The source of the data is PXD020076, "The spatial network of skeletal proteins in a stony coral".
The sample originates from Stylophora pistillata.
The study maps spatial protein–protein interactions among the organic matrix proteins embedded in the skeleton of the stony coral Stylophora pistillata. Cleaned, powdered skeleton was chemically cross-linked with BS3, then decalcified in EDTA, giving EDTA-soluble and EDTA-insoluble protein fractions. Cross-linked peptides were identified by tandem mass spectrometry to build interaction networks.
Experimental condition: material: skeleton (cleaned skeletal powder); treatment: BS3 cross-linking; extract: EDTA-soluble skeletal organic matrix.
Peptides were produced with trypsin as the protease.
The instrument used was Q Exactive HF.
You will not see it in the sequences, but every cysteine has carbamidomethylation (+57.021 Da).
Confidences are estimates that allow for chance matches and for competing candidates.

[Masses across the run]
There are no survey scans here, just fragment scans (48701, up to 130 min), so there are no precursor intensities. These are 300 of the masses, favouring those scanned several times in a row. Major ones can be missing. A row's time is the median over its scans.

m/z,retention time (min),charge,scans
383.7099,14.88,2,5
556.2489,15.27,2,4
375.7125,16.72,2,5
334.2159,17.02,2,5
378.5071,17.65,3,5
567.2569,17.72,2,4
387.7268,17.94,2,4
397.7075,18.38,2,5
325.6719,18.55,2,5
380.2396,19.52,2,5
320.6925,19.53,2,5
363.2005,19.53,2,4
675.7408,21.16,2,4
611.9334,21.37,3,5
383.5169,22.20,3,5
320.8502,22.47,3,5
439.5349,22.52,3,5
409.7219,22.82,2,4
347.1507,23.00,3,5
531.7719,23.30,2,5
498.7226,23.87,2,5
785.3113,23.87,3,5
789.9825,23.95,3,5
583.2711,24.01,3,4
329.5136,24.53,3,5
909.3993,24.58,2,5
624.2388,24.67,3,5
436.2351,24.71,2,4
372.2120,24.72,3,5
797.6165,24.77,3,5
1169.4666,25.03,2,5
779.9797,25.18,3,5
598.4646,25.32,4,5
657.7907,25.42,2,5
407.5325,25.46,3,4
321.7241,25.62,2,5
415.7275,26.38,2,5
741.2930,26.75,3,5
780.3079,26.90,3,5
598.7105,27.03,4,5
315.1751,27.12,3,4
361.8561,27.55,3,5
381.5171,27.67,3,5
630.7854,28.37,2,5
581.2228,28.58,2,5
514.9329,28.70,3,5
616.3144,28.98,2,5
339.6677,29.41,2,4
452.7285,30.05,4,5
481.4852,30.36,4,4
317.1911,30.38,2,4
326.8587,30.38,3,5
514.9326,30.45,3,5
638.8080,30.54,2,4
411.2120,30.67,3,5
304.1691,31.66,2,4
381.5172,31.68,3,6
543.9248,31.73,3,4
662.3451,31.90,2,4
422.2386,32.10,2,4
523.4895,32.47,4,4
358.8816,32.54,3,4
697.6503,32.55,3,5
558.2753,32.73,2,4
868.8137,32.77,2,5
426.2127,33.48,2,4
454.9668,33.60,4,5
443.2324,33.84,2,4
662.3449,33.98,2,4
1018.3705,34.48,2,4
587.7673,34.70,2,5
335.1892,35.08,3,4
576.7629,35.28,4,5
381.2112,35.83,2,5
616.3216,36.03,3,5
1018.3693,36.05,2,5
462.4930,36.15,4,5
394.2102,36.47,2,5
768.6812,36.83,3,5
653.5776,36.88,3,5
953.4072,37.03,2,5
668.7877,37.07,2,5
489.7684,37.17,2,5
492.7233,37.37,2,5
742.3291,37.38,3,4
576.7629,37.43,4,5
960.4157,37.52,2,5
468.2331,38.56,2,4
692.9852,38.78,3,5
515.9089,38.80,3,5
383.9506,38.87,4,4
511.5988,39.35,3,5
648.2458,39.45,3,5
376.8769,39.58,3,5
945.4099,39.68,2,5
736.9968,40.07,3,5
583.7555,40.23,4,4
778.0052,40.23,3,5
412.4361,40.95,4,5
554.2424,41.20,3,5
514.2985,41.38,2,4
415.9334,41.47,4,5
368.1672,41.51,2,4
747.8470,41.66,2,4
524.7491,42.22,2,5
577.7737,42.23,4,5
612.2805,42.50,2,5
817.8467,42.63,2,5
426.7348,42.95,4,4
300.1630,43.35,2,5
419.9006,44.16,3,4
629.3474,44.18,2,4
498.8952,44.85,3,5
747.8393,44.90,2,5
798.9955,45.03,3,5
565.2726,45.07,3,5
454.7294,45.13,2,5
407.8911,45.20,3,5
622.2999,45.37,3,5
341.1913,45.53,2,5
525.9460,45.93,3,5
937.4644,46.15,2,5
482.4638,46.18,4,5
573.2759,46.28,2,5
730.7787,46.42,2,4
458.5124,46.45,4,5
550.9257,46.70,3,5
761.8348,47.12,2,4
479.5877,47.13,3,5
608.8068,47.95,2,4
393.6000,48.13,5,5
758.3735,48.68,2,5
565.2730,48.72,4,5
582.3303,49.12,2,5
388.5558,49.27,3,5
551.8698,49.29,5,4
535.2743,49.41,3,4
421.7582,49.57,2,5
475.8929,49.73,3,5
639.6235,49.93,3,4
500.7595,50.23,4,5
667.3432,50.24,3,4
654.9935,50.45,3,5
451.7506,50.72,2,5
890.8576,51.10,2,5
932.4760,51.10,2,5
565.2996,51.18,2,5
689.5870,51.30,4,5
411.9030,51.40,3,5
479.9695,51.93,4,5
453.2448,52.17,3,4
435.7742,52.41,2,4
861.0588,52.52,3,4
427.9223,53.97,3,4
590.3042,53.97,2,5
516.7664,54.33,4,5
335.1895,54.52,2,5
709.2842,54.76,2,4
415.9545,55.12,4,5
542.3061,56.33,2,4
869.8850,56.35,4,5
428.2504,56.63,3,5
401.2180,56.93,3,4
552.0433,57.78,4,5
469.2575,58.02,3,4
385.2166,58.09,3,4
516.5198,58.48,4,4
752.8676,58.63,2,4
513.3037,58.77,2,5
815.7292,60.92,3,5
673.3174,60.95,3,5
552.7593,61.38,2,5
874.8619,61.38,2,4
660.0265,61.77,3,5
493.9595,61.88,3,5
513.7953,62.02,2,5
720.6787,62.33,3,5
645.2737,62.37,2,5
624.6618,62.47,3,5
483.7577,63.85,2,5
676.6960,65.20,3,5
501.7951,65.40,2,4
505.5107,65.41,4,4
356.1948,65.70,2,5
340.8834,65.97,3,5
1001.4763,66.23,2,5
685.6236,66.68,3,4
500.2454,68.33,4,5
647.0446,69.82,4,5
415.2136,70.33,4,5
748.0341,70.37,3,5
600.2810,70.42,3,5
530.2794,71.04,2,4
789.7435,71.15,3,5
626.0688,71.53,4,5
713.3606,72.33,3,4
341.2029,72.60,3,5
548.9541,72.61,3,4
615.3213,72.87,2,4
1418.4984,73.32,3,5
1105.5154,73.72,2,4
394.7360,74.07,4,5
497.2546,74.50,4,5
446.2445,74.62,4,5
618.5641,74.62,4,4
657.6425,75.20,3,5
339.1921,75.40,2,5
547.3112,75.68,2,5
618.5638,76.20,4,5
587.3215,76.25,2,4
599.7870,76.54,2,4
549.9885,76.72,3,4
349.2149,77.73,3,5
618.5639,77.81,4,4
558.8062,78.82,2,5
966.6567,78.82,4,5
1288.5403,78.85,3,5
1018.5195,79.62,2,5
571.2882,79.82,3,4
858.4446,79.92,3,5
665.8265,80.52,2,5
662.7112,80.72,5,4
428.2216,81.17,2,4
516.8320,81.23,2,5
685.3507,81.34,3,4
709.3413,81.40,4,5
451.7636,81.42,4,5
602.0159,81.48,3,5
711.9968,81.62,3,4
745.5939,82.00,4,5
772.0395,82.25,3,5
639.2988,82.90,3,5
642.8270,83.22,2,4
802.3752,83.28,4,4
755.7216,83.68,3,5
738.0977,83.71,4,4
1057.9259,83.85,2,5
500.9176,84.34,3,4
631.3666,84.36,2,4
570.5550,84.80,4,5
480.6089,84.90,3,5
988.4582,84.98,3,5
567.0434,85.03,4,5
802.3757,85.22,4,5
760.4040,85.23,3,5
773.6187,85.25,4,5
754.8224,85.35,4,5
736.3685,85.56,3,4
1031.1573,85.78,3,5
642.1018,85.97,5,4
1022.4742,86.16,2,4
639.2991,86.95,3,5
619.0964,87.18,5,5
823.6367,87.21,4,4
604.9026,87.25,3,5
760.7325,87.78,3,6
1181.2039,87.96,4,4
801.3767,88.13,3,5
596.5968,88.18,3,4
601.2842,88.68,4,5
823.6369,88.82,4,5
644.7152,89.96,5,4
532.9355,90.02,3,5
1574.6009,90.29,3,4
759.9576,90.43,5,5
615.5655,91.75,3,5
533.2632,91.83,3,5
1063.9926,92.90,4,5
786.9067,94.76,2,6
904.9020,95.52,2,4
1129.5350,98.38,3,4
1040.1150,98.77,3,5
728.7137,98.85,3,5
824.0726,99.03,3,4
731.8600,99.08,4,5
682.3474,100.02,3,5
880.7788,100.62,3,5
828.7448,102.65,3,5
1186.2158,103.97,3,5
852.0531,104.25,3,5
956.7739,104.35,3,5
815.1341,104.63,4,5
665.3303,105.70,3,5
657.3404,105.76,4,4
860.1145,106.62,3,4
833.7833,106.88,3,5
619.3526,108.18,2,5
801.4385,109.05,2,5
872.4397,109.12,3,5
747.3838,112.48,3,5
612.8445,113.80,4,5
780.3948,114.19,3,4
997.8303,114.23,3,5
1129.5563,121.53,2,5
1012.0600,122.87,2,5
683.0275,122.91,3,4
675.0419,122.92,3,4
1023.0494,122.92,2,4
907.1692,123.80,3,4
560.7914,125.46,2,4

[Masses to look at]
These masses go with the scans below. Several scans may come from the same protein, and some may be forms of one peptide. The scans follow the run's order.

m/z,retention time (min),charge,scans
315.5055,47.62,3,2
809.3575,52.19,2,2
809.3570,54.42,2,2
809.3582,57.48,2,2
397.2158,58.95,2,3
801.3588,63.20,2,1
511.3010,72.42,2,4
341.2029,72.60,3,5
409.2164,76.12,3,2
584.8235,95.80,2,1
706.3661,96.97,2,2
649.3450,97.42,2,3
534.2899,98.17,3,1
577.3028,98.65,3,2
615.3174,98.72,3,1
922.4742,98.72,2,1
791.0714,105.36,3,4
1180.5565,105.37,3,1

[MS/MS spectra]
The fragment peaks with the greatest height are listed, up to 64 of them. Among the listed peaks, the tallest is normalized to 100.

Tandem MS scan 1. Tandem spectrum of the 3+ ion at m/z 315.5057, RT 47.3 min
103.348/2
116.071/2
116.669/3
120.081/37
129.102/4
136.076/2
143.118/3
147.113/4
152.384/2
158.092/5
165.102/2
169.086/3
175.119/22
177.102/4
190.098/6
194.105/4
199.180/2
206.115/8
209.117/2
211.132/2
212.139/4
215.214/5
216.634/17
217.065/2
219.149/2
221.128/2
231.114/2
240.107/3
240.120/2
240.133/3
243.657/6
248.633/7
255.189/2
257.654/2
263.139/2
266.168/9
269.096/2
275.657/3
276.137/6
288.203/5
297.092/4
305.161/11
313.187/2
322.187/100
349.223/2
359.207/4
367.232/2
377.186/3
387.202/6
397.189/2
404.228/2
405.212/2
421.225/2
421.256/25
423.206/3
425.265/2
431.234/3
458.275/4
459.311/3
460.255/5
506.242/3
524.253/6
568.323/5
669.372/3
Candidate sequences:
1) M(ox)KTFVFR (confidence 99%)
Matched peaks: 322.19 = y2, 120.08 = imm F, 421.26 = y3, 175.12 = y1, 305.16 = y2-17, 276.14 = b2, 524.25 = b4, 158.09 = y1-17, 568.32 = y4, 460.26 = b4-64, 212.14 = b2-64, 506.24 = b4-18, 377.19 = b3, 669.37 = y5, 404.23 = y3-17, 313.19 = b3-64, 211.13 = y3^2

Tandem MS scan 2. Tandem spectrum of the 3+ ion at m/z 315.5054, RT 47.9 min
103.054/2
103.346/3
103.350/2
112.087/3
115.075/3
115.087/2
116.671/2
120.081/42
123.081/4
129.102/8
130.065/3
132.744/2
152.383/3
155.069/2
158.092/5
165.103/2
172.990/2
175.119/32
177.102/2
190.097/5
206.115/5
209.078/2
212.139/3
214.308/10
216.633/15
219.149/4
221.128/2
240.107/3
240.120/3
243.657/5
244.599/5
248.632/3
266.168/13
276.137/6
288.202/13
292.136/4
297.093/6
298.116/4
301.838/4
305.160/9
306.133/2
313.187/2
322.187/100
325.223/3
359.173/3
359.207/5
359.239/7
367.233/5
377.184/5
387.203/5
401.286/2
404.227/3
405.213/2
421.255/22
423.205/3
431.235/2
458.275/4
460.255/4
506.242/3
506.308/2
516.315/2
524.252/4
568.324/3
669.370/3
The same precursor as scan 1. Recurring here: that scan's b2, b3, b4, y1, y2, y3, y4 and y5.
Candidate sequences:
1) M(ox)KTFVFR (confidence 99%)
Matched peaks: 322.19 = y2, 120.08 = imm F, 175.12 = y1, 421.26 = y3, 305.16 = y2-17, 276.14 = b2, 158.09 = y1-17, 377.18 = b3, 524.25 = b4, 460.26 = b4-64, 568.32 = y4, 669.37 = y5, 112.09 = imm R-17, 506.24 = b4-18, 404.23 = y3-17, 212.14 = b2-64, 359.17 = b3-18, 313.19 = b3-64

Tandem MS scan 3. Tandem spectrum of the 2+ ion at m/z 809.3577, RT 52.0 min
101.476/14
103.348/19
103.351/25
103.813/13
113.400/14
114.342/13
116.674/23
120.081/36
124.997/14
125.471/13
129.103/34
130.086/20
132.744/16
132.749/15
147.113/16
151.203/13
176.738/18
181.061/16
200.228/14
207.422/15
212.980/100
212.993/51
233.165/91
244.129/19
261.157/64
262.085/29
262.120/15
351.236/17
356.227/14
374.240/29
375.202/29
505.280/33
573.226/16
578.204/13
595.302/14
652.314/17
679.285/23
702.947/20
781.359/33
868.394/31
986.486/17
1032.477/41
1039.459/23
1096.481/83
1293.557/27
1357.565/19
Candidate sequences:
1) IFNM(ox)GGNSEM(ox)MLNK (confidence 95%)
Matched peaks: 233.17 = a2, 1096.48 = y10, 261.16 = b2, 1032.48 = y10-64, 120.08 = imm F, 129.10 = y1-18, 505.28 = y4, 781.36 = y6, 868.39 = y7, 374.24 = y3, 262.09 = int(NM(ox)), 375.20 = b3, 1293.56 = y12-64, 1039.46 = y9, 679.29 = y12^2, 130.09 = y1-17, 244.13 = y2-17, 1357.57 = b12, 652.31 = y5, 147.11 = y1, 262.12 = int(FN), 356.23 = y3-18

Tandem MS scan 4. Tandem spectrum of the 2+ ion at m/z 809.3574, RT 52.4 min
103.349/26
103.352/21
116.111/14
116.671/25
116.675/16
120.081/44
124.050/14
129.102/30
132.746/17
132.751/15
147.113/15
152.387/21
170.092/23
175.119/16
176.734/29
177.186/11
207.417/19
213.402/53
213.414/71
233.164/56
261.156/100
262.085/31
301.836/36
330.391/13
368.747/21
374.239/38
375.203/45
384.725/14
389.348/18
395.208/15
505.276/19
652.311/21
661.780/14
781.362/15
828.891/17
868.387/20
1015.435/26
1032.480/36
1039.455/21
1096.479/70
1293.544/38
The same precursor as scan 3 and at about the same time. The peaks in common include scan 3's y1, y3, y4, y5, y6, y7, y9 and y10.
Candidate sequences:
1) IFNM(ox)GGNSEM(ox)MLNK (confidence 90%)
2) IFNM(ox)GGNSEMM(ox)LNK (confidence 5%)
Matched peaks for the leading candidate: 261.16 = b2, 1096.48 = y10, 233.16 = a2, 375.20 = b3, 120.08 = imm F, 374.24 = y3, 1032.48 = y10-64, 262.09 = int(M(ox)GG), 129.10 = y1-18, 652.31 = y5, 1039.46 = y9, 868.39 = y7, 505.28 = y4, 781.36 = y6, 147.11 = y1

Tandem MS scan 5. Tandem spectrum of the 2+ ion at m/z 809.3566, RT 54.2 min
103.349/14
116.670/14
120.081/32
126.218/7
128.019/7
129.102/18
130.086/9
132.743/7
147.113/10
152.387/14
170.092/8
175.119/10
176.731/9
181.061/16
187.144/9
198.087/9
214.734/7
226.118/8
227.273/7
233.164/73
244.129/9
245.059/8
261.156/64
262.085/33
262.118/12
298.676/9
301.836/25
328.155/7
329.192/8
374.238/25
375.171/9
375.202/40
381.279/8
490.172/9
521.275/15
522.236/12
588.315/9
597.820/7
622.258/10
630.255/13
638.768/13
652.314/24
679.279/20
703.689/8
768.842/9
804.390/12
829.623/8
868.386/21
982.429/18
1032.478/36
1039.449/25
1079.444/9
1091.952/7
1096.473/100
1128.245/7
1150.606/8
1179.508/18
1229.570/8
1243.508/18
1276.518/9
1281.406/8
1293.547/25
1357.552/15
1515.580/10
The same precursor as scan 4, but 2 min later. A modification may sit on another residue here, which would move the fragments between the two sites. The peaks in common include that scan's b2, b3, y1, y3, y5, y7, y9 and y10.
Candidate sequences:
1) IFNM(ox)GGNSEMM(ox)LNK (confidence 90%)
2) IFNM(ox)GGNSEM(ox)MLNK (confidence 5%)
Matched peaks for the leading candidate: 1096.47 = y10, 233.16 = a2, 261.16 = b2, 375.20 = b3, 1032.48 = y10-64, 262.09 = int(NM(ox)), 120.08 = imm F, 1293.55 = y12-64, 1039.45 = y9, 374.24 = y3, 652.31 = y5, 868.39 = y7, 679.28 = y12^2, 129.10 = y1-18, 1179.51 = y11-64, 982.43 = y8, 1243.51 = y11, 521.28 = y4, 1357.55 = b12, 522.24 = b4, 804.39 = y7-64, 262.12 = int(FN), 622.26 = y11^2, 147.11 = y1, 130.09 = y1-17, 588.32 = y5-64, 375.17 = int(M(ox)LN), 244.13 = y2-17

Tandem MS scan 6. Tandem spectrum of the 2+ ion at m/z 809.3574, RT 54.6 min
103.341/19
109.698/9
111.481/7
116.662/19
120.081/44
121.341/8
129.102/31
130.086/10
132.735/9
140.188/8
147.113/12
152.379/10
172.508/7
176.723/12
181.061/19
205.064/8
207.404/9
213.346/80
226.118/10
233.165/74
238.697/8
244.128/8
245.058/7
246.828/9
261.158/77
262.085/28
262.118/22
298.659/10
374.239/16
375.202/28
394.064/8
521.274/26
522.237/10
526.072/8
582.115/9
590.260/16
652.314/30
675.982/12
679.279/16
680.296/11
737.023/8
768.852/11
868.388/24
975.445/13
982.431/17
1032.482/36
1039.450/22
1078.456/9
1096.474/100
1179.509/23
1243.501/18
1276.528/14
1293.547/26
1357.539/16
The same precursor as scan 4, but 2 min later. A modification may sit on another residue here, which would move the fragments between the two sites. Shared peaks include that scan's b2, b3, y1, y3, y5, y7, y9 and y10.
Candidate sequences:
1) IFNM(ox)GGNSEMM(ox)LNK (confidence 90%)
2) IFNM(ox)GGNSEM(ox)MLNK (confidence 5%)
Matched peaks for the leading candidate: 1096.47 = y10, 261.16 = b2, 233.17 = a2, 120.08 = imm F, 129.10 = y1-18, 652.31 = y5, 262.09 = int(NM(ox)), 375.20 = b3, 521.27 = y4, 1293.55 = y12-64, 868.39 = y7, 1179.51 = y11-64, 262.12 = int(FN), 1039.45 = y9, 1243.50 = y11, 982.43 = y8, 374.24 = y3, 679.28 = y12^2, 147.11 = y1, 522.24 = b4, 130.09 = y1-17, 1078.46 = y10-18, 244.13 = y2-17, 205.06 = int(M(ox)G)

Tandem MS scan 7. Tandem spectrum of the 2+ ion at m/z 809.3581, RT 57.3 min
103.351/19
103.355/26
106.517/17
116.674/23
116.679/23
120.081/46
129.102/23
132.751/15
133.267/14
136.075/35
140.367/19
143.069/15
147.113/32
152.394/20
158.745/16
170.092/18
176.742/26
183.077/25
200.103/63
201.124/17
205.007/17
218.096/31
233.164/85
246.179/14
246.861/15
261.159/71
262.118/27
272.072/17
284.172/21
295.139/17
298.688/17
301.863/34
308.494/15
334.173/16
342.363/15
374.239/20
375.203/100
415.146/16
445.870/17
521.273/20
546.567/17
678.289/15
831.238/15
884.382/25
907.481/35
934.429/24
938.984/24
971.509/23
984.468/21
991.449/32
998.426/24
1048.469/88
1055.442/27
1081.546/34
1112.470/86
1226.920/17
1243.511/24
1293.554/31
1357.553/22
The same precursor as scan 3, but 5 min later. A modification may sit on another residue here, which would move the fragments between the two sites. Recurring here: that scan's b2, b3, b12, y1 and y3.
Candidate sequences:
1) IFNMGGNSEM(ox)M(ox)LNK (confidence 99%)
Matched peaks: 375.20 = b3, 1048.47 = y10-64, 1112.47 = y10, 233.16 = a2, 261.16 = b2, 120.08 = imm F, 147.11 = y1, 991.45 = y9-64, 1293.55 = y12-64, 1055.44 = y9, 884.38 = y7, 934.43 = y8-64, 1243.51 = y11, 998.43 = y8, 129.10 = y1-18, 1357.55 = b12, 374.24 = y3, 521.27 = y4

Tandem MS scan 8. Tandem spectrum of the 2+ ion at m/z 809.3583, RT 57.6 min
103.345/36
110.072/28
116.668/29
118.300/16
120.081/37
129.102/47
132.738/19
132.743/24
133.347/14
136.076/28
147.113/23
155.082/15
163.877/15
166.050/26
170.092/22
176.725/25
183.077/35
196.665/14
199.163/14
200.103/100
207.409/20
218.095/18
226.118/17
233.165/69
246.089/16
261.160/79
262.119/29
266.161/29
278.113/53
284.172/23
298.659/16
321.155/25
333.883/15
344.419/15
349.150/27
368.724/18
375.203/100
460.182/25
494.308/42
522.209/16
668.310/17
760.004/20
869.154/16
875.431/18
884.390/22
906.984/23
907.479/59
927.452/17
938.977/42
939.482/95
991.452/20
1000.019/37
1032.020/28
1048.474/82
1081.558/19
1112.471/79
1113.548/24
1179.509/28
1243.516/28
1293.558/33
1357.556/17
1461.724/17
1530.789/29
Same precursor as scan 7 and at about the same time. The peaks in common include that scan's b2, b3, b12, y1, y7, y10 and y11.
Candidate sequences:
1) IFNMGGNSEM(ox)M(ox)LNK (confidence 99%)
Matched peaks: 375.20 = b3, 1048.47 = y10-64, 261.16 = b2, 1112.47 = y10, 233.17 = a2, 129.10 = y1-18, 120.08 = imm F, 1293.56 = y12-64, 1179.51 = y11-64, 1243.52 = y11, 147.11 = y1, 884.39 = y7, 991.45 = y9-64, 668.31 = y5, 1357.56 = b12, 246.09 = int(MGG)

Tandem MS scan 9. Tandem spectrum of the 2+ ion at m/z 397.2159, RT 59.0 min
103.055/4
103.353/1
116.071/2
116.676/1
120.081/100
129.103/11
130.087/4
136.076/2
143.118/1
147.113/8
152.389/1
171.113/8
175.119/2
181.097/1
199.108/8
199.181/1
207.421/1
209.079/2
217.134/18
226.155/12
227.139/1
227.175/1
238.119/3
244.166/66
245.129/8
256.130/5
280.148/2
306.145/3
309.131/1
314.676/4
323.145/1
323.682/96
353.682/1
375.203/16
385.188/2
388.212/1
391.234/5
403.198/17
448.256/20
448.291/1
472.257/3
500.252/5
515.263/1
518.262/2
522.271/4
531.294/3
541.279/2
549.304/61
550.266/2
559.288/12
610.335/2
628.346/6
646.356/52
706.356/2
Candidate sequences:
1) FPTGFPK (confidence 99%)
Matched peaks: 120.08 = imm F, 323.68 = y6^2, 244.17 = y2, 549.30 = y5, 646.36 = y6, 448.26 = y4, 217.13 = a2, 403.20 = b4, 375.20 = a4, 226.16 = y2-18, 129.10 = y1-18, 245.13 = b2, 199.11 = int(PT), 171.11 = int(PT-28), 147.11 = y1, 628.35 = y6-18, 391.23 = y3, 500.25 = int(PTGFP), 256.13 = int(PTG), 522.27 = a5, 314.68 = y6-18^2, 130.09 = y1-17, 238.12 = int(PTG-18), 306.15 = int(TGF), 531.29 = y5-18, 550.27 = b5, 385.19 = b4-18, 181.10 = int(PT-18), 227.14 = y2-17, 388.21 = precursor-18^2

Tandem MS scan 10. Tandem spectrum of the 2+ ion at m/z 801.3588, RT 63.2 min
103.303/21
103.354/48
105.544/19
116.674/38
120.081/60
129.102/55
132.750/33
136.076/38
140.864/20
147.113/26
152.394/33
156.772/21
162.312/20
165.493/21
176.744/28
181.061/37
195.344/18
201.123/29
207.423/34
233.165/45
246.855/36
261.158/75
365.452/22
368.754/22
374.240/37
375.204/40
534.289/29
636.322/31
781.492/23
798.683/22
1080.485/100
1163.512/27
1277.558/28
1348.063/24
Relative to scan 5, this peptide measures about 16.00 Da lighter. The peaks in common include that scan's b2, b3, y1 and y3. Shifted by that mass: that scan's y5 to 636.32, y10 to 1080.49.
Candidate sequences:
1) IFNM(ox)GGNSEMMLNK (confidence 90%)
Matched peaks: 1080.49 = y10, 261.16 = b2, 120.08 = imm F, 129.10 = y1-18, 233.17 = a2, 375.20 = b3, 374.24 = y3, 636.32 = y5, 1277.56 = y12-64, 1163.51 = y11-64, 147.11 = y1

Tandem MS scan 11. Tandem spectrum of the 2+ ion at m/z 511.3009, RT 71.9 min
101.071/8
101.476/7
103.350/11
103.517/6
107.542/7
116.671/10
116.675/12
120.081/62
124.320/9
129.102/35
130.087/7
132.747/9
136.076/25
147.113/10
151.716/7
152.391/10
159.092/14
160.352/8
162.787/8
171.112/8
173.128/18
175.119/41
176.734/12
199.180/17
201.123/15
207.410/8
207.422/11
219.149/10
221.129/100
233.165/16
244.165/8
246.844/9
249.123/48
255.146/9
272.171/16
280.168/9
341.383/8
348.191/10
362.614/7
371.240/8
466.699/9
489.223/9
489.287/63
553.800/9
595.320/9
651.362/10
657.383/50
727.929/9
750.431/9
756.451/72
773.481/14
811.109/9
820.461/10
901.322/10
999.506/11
Candidate sequences:
1) TFVFRVPR (confidence 95%)
Matched peaks: 221.13 = a2, 756.45 = y6-17, 120.08 = imm F, 657.38 = y5-17, 249.12 = b2, 175.12 = y1, 272.17 = y2, 773.48 = y6, 348.19 = b3, 651.36 = b5, 750.43 = b6, 255.15 = y2-17, 371.24 = y3

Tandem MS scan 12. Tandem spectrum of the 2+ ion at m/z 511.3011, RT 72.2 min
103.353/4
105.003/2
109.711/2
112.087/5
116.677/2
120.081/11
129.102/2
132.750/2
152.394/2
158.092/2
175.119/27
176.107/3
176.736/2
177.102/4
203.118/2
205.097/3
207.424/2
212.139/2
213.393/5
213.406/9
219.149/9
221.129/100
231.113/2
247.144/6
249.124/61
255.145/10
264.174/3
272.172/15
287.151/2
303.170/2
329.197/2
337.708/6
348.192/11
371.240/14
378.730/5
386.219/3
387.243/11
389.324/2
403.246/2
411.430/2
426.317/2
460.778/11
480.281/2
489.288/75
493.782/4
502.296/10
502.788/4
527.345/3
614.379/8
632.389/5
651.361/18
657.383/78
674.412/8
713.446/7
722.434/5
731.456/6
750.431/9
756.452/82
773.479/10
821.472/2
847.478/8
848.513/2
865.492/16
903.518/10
The same precursor as scan 11 and at about the same time. Recurring here: scan 11's b2, b3, b5, b6, y1, y2, y3 and y6.
Candidate sequences:
1) TFVFRVPR (confidence 99%)
Matched peaks: 221.13 = a2, 756.45 = y6-17, 657.38 = y5-17, 249.12 = b2, 175.12 = y1, 651.36 = b5, 272.17 = y2, 371.24 = y3, 348.19 = b3, 387.24 = y6^2, 460.78 = y7^2, 120.08 = imm F, 255.15 = y2-17, 502.30 = precursor-18^2, 773.48 = y6, 903.52 = y7-17, 750.43 = b6, 219.15 = int(FV-28), 674.41 = y5, 847.48 = b7, 337.71 = y5^2, 247.14 = int(FV), 722.43 = a6, 112.09 = imm R-17, 378.73 = y6-17^2, 502.79 = precursor-17^2, 264.17 = y4^2, 527.35 = y4, 231.11 = b2-18, 403.25 = int(VFR), 158.09 = y1-17, 329.20 = y5-17^2

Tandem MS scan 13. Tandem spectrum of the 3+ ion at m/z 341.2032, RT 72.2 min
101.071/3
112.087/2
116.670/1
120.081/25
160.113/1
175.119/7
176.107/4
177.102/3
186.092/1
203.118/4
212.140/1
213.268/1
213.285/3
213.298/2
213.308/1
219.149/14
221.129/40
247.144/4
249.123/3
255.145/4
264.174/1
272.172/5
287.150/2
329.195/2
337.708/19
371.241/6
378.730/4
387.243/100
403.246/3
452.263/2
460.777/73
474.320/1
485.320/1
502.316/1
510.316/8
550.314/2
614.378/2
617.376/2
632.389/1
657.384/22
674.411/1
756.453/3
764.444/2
Same neutral mass as scan 12, in a different charge state and at about the same time. The peaks in common include scan 12's y1, y2, y3, y4^2, y5, y5^2, y6^2 and y7^2.
Candidate sequences:
1) TFVFRVPR (confidence 99%)
Matched peaks: 387.24 = y6^2, 460.78 = y7^2, 221.13 = a2, 120.08 = imm F, 657.38 = y5-17, 337.71 = y5^2, 219.15 = int(FV-28), 510.32 = y4-17, 175.12 = y1, 371.24 = y3, 272.17 = y2, 247.14 = int(FV), 378.73 = y6-17^2, 255.15 = y2-17, 403.25 = int(VFR), 249.12 = b2, 756.45 = y6-17, 329.20 = y5-17^2, 452.26 = y7-17^2, 112.09 = imm R-17, 550.31 = int(FVFR), 674.41 = y5, 264.17 = y4^2, 502.32 = int(VFRV)

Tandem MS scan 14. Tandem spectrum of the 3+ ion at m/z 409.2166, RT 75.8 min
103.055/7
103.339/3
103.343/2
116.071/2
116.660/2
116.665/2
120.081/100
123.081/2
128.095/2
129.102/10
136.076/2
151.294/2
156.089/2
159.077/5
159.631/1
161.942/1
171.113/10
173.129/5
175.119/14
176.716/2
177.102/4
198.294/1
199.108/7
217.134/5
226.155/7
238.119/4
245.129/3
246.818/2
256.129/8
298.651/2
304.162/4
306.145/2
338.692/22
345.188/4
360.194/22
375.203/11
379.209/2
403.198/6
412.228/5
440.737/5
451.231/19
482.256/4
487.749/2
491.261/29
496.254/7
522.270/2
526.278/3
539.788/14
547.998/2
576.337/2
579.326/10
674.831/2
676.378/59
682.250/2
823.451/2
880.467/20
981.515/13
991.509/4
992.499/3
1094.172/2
Relative to scan 9, the neutral mass is about 432.21 Da heavier. Shared peaks include that scan's b2 and b4. Shifted by that mass: scan 9's y1 to 579.33 (y4 here), y2 to 676.38 (y5 here), y3 to 823.45 (y6 here), y4 to 880.47 (y7 here), y5 to 981.52 (y8 here).
Candidate sequences:
1) FPTGFPKFER (confidence 99%)
Matched peaks: 120.08 = imm F, 676.38 = y5, 491.26 = y8^2, 360.19 = y9^3, 338.69 = y5^2, 880.47 = y7, 451.23 = y3, 175.12 = y1, 539.79 = y9^2, 981.52 = y8, 375.20 = a4, 171.11 = int(PT-28), 579.33 = y4, 256.13 = int(PTG), 199.11 = int(PT), 226.16 = int(PK), 403.20 = b4, 217.13 = a2, 440.74 = y7^2, 412.23 = y6^2, 159.08 = int(TG), 482.26 = y8-18^2, 238.12 = int(PTG-18), 304.16 = y2, 245.13 = b2, 823.45 = y6, 379.21 = b7-18^2, 306.15 = int(TGF)

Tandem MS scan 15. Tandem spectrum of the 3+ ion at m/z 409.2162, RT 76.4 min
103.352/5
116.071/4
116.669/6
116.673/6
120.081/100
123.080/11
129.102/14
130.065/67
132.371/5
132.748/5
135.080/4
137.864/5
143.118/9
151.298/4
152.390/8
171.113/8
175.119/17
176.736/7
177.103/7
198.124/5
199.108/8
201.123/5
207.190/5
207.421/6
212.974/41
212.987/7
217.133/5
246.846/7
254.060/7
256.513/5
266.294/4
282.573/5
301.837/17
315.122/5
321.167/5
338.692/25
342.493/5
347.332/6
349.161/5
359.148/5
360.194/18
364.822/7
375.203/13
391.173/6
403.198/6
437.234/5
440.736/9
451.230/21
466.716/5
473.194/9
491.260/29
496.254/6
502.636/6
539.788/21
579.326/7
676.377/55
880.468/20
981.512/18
The same precursor as scan 14. The peaks in common include scan 14's y5, y5^2, y7, y7^2, y8, y8^2, y9^2 and y9^3.
Candidate sequences:
1) FPTGFPKFER (confidence 99%)
Matched peaks: 120.08 = imm F, 676.38 = y5, 491.26 = y8^2, 338.69 = y5^2, 539.79 = y9^2, 451.23 = y3, 880.47 = y7, 360.19 = y9^3, 981.51 = y8, 175.12 = y1, 375.20 = a4, 440.74 = y7^2, 171.11 = int(PT-28), 199.11 = int(PT), 579.33 = y4, 403.20 = b4, 217.13 = a2

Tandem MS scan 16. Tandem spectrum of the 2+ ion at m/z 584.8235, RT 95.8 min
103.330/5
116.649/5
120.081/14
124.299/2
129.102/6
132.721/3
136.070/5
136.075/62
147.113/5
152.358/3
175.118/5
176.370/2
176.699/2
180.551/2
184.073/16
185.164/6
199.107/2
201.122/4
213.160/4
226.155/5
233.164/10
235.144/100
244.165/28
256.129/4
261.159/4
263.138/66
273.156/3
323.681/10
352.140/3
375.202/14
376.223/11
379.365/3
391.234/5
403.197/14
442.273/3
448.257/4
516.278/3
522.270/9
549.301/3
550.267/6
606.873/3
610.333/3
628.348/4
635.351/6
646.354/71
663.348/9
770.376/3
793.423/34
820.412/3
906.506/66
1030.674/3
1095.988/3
Compared with scan 9, this peptide measures about 375.22 Da heavier. The peaks in common include scan 9's y1, y2, y3, y4, y5, y6 and y6^2.
Candidate sequences:
1) YVLFPTGFPK (confidence 99%)
Matched peaks: 235.14 = a2, 646.35 = y6, 906.51 = y8, 263.14 = b2, 136.08 = imm Y, 793.42 = y7, 244.17 = y2, 120.08 = imm F, 403.20 = int(FPTG), 376.22 = b3, 233.16 = int(LF-28), 323.68 = y6^2, 129.10 = y1-18, 185.16 = int(VL-28), 226.16 = y2-18, 147.11 = y1, 391.23 = y3, 448.26 = y4, 256.13 = int(PTG), 261.16 = int(LF), 213.16 = int(VL), 628.35 = y6-18, 549.30 = y5, 199.11 = int(PT)

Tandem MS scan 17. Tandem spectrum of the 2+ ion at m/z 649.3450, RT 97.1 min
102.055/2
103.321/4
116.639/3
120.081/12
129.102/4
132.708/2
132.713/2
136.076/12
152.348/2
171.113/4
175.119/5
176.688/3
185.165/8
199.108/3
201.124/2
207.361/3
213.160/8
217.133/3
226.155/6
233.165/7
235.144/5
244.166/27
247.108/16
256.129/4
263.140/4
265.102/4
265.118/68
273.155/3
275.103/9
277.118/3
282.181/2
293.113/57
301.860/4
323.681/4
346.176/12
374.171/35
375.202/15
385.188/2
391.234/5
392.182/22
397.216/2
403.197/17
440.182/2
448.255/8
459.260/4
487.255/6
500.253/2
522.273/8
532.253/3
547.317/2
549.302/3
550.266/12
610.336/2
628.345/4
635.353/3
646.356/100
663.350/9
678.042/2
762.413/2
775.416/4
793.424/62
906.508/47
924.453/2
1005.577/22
Against scan 16, the neutral mass is about 129.04 Da heavier. Recurring here: scan 16's y2, y3, y4, y5, y6, y6^2, y7 and y8. Moved by the same mass: scan 16's b2 to 392.18 (b3 here).
Candidate sequences:
1) EYVLFPTGFPK (confidence 99%)
Matched peaks: 646.36 = y6, 265.12 = a2, 793.42 = y7, 293.11 = b2, 906.51 = y8, 374.17 = b3-18, 244.17 = y2, 392.18 = b3, 1005.58 = y9, 403.20 = int(FPTG), 120.08 = imm F, 346.18 = int(FPT), 136.08 = imm Y, 275.10 = b2-18, 213.16 = int(VL), 185.17 = int(VL-28), 448.26 = y4, 487.26 = b4-18, 226.16 = y2-18, 235.14 = int(YV-28), 391.23 = y3, 256.13 = int(PTG), 323.68 = y6^2, 459.26 = int(LFPT), 129.10 = y1-18, 628.35 = y6-18, 775.42 = y7-18, 263.14 = int(YV), 171.11 = int(PT-28), 549.30 = y5, 199.11 = int(PT), 397.22 = y7^2, 500.25 = int(PTGFP), 102.06 = a1

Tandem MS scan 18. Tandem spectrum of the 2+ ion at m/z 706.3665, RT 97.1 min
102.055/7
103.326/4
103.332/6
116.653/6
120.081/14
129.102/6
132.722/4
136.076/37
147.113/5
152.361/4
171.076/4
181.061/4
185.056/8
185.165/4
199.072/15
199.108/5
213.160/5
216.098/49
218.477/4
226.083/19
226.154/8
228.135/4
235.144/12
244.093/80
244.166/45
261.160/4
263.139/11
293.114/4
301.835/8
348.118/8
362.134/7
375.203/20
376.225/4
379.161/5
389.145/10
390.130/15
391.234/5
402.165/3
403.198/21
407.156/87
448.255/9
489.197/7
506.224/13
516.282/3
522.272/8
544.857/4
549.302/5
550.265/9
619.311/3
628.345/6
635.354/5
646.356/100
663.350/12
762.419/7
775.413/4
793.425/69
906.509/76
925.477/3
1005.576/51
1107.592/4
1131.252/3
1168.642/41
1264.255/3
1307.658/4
Relative to scan 17, the neutral mass is about 114.04 Da heavier. Shared peaks include that scan's y2, y3, y4, y5, y6, y7, y8 and y9. Shifted by that mass: scan 17's b2 to 407.16 (b3 here), b3 to 506.22 (b4 here).
Candidate sequences:
1) NEYVLFPTGFPK (confidence 99%)
Matched peaks: 646.36 = y6, 407.16 = b3, 244.09 = b2, 906.51 = y8, 793.43 = y7, 1005.58 = y9, 216.10 = a2, 244.17 = y2, 1168.64 = y10, 136.08 = imm Y, 403.20 = int(FPTG), 226.08 = b2-18, 390.13 = b3-17, 120.08 = imm F, 506.22 = b4, 235.14 = int(YV-28), 263.14 = int(YV), 389.15 = b3-18, 448.26 = y4, 226.15 = y2-18, 102.06 = imm E, 489.20 = b4-17, 129.10 = y1-18, 628.35 = y6-18, 213.16 = int(VL), 199.11 = int(PT), 549.30 = y5, 379.16 = a3, 391.23 = y3, 147.11 = y1, 775.41 = y7-18, 261.16 = int(LF), 376.23 = int(YVL), 293.11 = int(EY), 185.17 = int(VL-28), 619.31 = b5

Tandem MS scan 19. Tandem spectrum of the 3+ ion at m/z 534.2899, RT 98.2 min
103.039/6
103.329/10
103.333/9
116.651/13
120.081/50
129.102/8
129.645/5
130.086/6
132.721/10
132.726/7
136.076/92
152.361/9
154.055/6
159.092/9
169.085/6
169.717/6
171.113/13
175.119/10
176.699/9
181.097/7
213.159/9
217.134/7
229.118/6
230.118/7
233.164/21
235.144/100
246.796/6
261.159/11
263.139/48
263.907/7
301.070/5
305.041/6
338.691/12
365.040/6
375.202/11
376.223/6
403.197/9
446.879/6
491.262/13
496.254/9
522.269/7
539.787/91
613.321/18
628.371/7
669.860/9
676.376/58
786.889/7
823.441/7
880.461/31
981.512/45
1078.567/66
Compared with scan 14, the neutral mass is about 375.22 Da heavier. Recurring here: scan 14's y1, y5, y5^2, y6, y7, y8, y8^2 and y9^2.
Candidate sequences:
1) YVLFPTGFPKFER (confidence 99%)
Matched peaks: 235.14 = a2, 136.08 = imm Y, 539.79 = y9^2, 1078.57 = y9, 676.38 = y5, 120.08 = imm F, 263.14 = b2, 981.51 = y8, 880.46 = y7, 233.16 = int(LF-28), 613.32 = y10^2, 491.26 = y8^2, 338.69 = y5^2, 261.16 = int(LF), 175.12 = y1, 403.20 = int(FPTG), 213.16 = int(VL), 669.86 = y11^2, 823.44 = y6, 376.22 = b3

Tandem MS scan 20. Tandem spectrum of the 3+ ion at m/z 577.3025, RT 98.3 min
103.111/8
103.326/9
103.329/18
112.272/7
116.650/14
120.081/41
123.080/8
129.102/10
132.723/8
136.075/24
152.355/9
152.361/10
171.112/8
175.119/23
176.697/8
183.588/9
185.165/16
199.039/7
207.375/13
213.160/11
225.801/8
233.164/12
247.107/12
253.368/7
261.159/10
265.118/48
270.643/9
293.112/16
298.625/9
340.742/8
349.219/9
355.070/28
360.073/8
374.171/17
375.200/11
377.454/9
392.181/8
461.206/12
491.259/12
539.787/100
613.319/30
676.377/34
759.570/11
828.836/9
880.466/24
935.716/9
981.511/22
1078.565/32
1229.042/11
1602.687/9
Against scan 19, this peptide measures about 129.04 Da heavier. Shared peaks include that scan's y1, y5, y7, y8, y8^2, y9, y9^2 and y10^2. Shifted by that mass: that scan's b2 to 392.18 (b3 here).
Candidate sequences:
1) EYVLFPTGFPKFER (confidence 99%)
Matched peaks: 539.79 = y9^2, 265.12 = a2, 120.08 = imm F, 676.38 = y5, 1078.57 = y9, 613.32 = y10^2, 880.47 = y7, 136.08 = imm Y, 175.12 = y1, 981.51 = y8, 374.17 = b3-18, 185.17 = int(VL-28), 293.11 = b2, 233.16 = int(LF-28), 491.26 = y8^2, 213.16 = int(VL), 261.16 = int(LF), 392.18 = b3

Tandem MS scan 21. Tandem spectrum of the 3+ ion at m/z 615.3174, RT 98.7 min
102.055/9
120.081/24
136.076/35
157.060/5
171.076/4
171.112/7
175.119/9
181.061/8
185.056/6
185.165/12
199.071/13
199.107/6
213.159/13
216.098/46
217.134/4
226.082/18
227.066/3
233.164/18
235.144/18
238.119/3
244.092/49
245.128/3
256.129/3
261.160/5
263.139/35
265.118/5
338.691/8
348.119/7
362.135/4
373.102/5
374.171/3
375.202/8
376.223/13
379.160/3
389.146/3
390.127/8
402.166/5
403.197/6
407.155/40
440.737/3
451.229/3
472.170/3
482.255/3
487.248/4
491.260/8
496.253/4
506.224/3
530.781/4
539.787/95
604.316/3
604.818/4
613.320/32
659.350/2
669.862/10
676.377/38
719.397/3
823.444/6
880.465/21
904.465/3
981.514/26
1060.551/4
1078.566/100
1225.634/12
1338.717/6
Compared with scan 20, the neutral mass is about 114.04 Da heavier. Recurring here: that scan's y1, y5, y7, y8, y8^2, y9, y9^2 and y10^2. Shifted by that mass: that scan's b2 to 407.16 (b3 here), b3 to 506.22 (b4 here).
Candidate sequences:
1) NEYVLFPTGFPKFER (confidence 99%)
Matched peaks: 1078.57 = y9, 539.79 = y9^2, 244.09 = b2, 216.10 = a2, 407.16 = b3, 676.38 = y5, 136.08 = imm Y, 263.14 = int(YV), 613.32 = y10^2, 981.51 = y8, 120.08 = imm F, 880.47 = y7, 233.16 = int(LF-28), 226.08 = b2-18, 235.14 = int(YV-28), 213.16 = int(VL), 376.22 = int(YVL), 1225.63 = y10, 185.17 = int(VL-28), 669.86 = y11^2, 102.06 = imm E, 175.12 = y1, 390.13 = b3-17, 491.26 = y8^2, 338.69 = y5^2, 171.11 = int(PT-28), 823.44 = y6, 403.20 = int(FPTG), 199.11 = int(PT), 1338.72 = y11, 261.16 = int(LF), 530.78 = y9-18^2, 1060.55 = y9-18, 604.82 = y10-18^2 13C, 217.13 = int(FP-28), 719.40 = y12^2, 506.22 = b4, 482.26 = y8-18^2, 256.13 = int(PTG), 227.07 = b2-17, 379.16 = a3, 604.32 = y10-18^2, 451.23 = y3, 440.74 = y7^2, 389.15 = b3-18, 238.12 = int(PTG-18), 245.13 = int(FP), 659.35 = y5-17

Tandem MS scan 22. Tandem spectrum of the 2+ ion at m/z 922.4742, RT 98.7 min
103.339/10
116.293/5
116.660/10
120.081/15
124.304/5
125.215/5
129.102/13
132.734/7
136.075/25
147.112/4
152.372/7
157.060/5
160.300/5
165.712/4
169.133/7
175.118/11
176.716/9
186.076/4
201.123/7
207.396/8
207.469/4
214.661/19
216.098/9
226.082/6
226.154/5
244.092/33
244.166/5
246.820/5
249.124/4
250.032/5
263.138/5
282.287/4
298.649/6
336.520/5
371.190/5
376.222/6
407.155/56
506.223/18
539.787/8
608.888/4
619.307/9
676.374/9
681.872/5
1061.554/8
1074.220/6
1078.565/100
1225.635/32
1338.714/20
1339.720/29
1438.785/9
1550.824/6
Same neutral mass as scan 21, in a different charge state and at about the same time. The peaks in common include scan 21's b3, b4, y1, y5, y9, y9^2, y10 and y11.
Candidate sequences:
1) NEYVLFPTGFPKFER (confidence 99%)
Matched peaks: 1078.57 = y9, 407.16 = b3, 244.09 = b2, 1225.64 = y10, 1339.72 = y11 13C, 136.08 = imm Y, 1338.71 = y11, 506.22 = b4, 120.08 = imm F, 175.12 = y1, 216.10 = a2, 619.31 = b5, 676.37 = y5, 539.79 = y9^2, 376.22 = int(YVL), 226.08 = b2-18, 263.14 = int(YV), 226.15 = int(PK)

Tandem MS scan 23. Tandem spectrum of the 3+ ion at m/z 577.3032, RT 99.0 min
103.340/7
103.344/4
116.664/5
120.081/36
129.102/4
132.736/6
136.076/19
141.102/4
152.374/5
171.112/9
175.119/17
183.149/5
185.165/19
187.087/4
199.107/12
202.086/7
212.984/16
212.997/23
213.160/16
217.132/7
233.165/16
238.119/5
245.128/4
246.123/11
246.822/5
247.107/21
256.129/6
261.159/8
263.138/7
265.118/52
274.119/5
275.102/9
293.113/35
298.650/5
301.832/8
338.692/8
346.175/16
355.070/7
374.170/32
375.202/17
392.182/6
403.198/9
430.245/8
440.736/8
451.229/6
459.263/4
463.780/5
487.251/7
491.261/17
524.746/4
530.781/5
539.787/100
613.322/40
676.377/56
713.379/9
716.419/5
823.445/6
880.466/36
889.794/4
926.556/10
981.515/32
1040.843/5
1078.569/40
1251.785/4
Same precursor as scan 20. Shared peaks include scan 20's y1, y5, y7, y8, y8^2, y9, y9^2 and y10^2.
Candidate sequences:
1) EYVLFPTGFPKFER (confidence 99%)
Matched peaks: 539.79 = y9^2, 676.38 = y5, 265.12 = a2, 613.32 = y10^2, 1078.57 = y9, 120.08 = imm F, 880.47 = y7, 293.11 = b2, 981.52 = y8, 374.17 = b3-18, 136.08 = imm Y, 185.17 = int(VL-28), 491.26 = y8^2, 175.12 = y1, 233.17 = int(LF-28), 346.18 = int(FPT), 213.16 = int(VL), 199.11 = int(PT), 403.20 = int(FPTG), 275.10 = b2-18, 171.11 = int(PT-28), 261.16 = int(LF), 440.74 = y7^2, 430.25 = int(GFPK), 338.69 = y5^2, 263.14 = int(YV), 487.25 = b4-18, 217.13 = int(FP-28), 256.13 = int(PTG), 823.45 = y6, 451.23 = y3, 392.18 = b3, 238.12 = int(PTG-18), 530.78 = y9-18^2, 245.13 = int(FP), 459.26 = int(LFPT)

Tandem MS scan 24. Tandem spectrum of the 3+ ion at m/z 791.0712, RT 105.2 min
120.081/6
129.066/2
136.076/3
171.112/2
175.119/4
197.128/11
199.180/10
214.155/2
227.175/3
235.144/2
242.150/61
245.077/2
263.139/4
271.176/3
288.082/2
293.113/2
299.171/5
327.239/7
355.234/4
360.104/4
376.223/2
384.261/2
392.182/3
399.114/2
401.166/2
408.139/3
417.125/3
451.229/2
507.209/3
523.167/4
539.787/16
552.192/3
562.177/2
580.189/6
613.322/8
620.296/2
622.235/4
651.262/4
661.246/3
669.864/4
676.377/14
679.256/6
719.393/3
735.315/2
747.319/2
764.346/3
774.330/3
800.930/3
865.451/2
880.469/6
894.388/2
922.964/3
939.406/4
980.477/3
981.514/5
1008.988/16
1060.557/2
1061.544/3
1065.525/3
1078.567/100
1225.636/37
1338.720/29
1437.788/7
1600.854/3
Compared with scan 22, the neutral mass is about 527.26 Da heavier. Shared peaks include that scan's y1, y5, y9, y9^2, y10 and y11.
Candidate sequences:
1) GALTGNNE(me)YVLFPTGFPKFER (confidence 50%)
Matched peaks: 1078.57 = y9, 242.15 = b3, 1225.64 = y10, 1338.72 = y11, 539.79 = y9^2, 676.38 = y5, 613.32 = y10^2, 1437.79 = y12, 120.08 = imm F, 880.47 = y7, 981.51 = y8, 669.86 = y11^2, 175.12 = y1, 263.14 = int(YV), 800.93 = y13^2, 1061.54 = y9-17, 136.08 = imm Y, 719.39 = y12^2, 1600.85 = y13, 376.22 = int(YVL), 214.16 = a3, 1060.56 = y9-18, 129.07 = b2, 235.14 = int(YV-28), 451.23 = y3

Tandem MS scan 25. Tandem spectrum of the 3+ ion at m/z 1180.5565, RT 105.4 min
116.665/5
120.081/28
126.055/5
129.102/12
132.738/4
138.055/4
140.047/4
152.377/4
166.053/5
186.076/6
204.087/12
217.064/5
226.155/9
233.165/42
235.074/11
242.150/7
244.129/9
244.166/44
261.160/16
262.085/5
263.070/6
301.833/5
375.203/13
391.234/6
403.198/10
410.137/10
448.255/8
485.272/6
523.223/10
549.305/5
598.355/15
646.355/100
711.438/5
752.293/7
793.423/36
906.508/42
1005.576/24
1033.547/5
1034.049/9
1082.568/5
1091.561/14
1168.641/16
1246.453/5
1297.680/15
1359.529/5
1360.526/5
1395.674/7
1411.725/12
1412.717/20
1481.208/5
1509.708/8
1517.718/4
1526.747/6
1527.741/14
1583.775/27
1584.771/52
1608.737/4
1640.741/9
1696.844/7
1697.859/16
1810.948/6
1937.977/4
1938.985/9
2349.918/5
Candidate sequences:
1) IFNM(ox)GGNSEM(diox)MLNKGALTGNNEYVLFPTGFPK (confidence 40%)
2) IFNM(ox)GGNSEMM(diox)LNKGALTGNNEYVLFPTGFPK (confidence 40%)
Matched peaks for the leading candidate: 646.36 = y6, 244.17 = y2, 906.51 = y8, 233.17 = a2, 793.42 = y7, 120.08 = imm F, 1005.58 = y9, 1412.72 = y12 13C, 1168.64 = y10, 261.16 = b2, 1297.68 = y11, 375.20 = b3, 129.10 = y1-18, 1411.73 = y12, 403.20 = int(FPTG), 226.16 = y2-18, 448.26 = y4, 1509.71 = y28^2, 242.15 = int(GAL), 1395.67 = y25^2, 391.23 = y3, 262.09 = int(NM(ox)), 1481.21 = y27^2, 549.31 = y5

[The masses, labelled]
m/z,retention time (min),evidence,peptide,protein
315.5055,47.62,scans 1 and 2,M(ox)KTFVFR,Uncharacterized protein (A0A2B4SPA7)
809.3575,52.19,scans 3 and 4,IFNM(ox)GGNSEM(ox)MLNK,Uncharacterized protein (A0A2B4SPA7)
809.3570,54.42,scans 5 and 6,IFNM(ox)GGNSEMM(ox)LNK (site uncertain),Uncharacterized protein (A0A2B4SPA7)
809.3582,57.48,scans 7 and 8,IFNMGGNSEM(ox)M(ox)LNK,Uncharacterized protein (A0A2B4SPA7)
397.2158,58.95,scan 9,FPTGFPK,Uncharacterized protein (A0A2B4SPA7)
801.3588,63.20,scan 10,IFNM(ox)GGNSEMMLNK,Uncharacterized protein (A0A2B4SPA7)
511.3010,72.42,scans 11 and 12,TFVFRVPR,Uncharacterized protein (A0A2B4SPA7)
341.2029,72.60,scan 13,TFVFRVPR,Uncharacterized protein (A0A2B4SPA7)
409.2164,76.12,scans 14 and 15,FPTGFPKFER,Uncharacterized protein (A0A2B4SPA7)
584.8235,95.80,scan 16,YVLFPTGFPK,Uncharacterized protein (A0A2B4SPA7)
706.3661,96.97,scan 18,NEYVLFPTGFPK,Uncharacterized protein (A0A2B4SPA7)
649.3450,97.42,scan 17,EYVLFPTGFPK,Uncharacterized protein (A0A2B4SPA7)
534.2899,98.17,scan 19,YVLFPTGFPKFER,Uncharacterized protein (A0A2B4SPA7)
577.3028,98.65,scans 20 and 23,EYVLFPTGFPKFER,Uncharacterized protein (A0A2B4SPA7)
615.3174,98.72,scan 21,NEYVLFPTGFPKFER,Uncharacterized protein (A0A2B4SPA7)
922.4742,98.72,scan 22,NEYVLFPTGFPKFER,Uncharacterized protein (A0A2B4SPA7)
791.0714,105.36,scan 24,GALTGNNE(me)YVLFPTGFPKFER (uncertain),"Uncharacterized protein (A0A2B4SPA7), if the peptide is right"
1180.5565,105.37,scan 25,IFNM(ox)GGNSEM(diox)MLNKGALTGNNEYVLFPTGFPK (only a guess),"Uncharacterized protein (A0A2B4SPA7), if the peptide is right"

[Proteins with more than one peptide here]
- Scans 1, 2, 3, 4, 5, 6, 7, 8, 9, 10, 11, 12, 13, 14, 15, 16, 17, 18, 19, 20, 21, 22 and 23: 11 peptides of Uncharacterized protein (AWC38_SpisGene4292, A0A2B4SPA7). These scans cover residues 492-505, 512-526 and 530-539 of its 587 residues. Scans 24 and 25 may belong here too.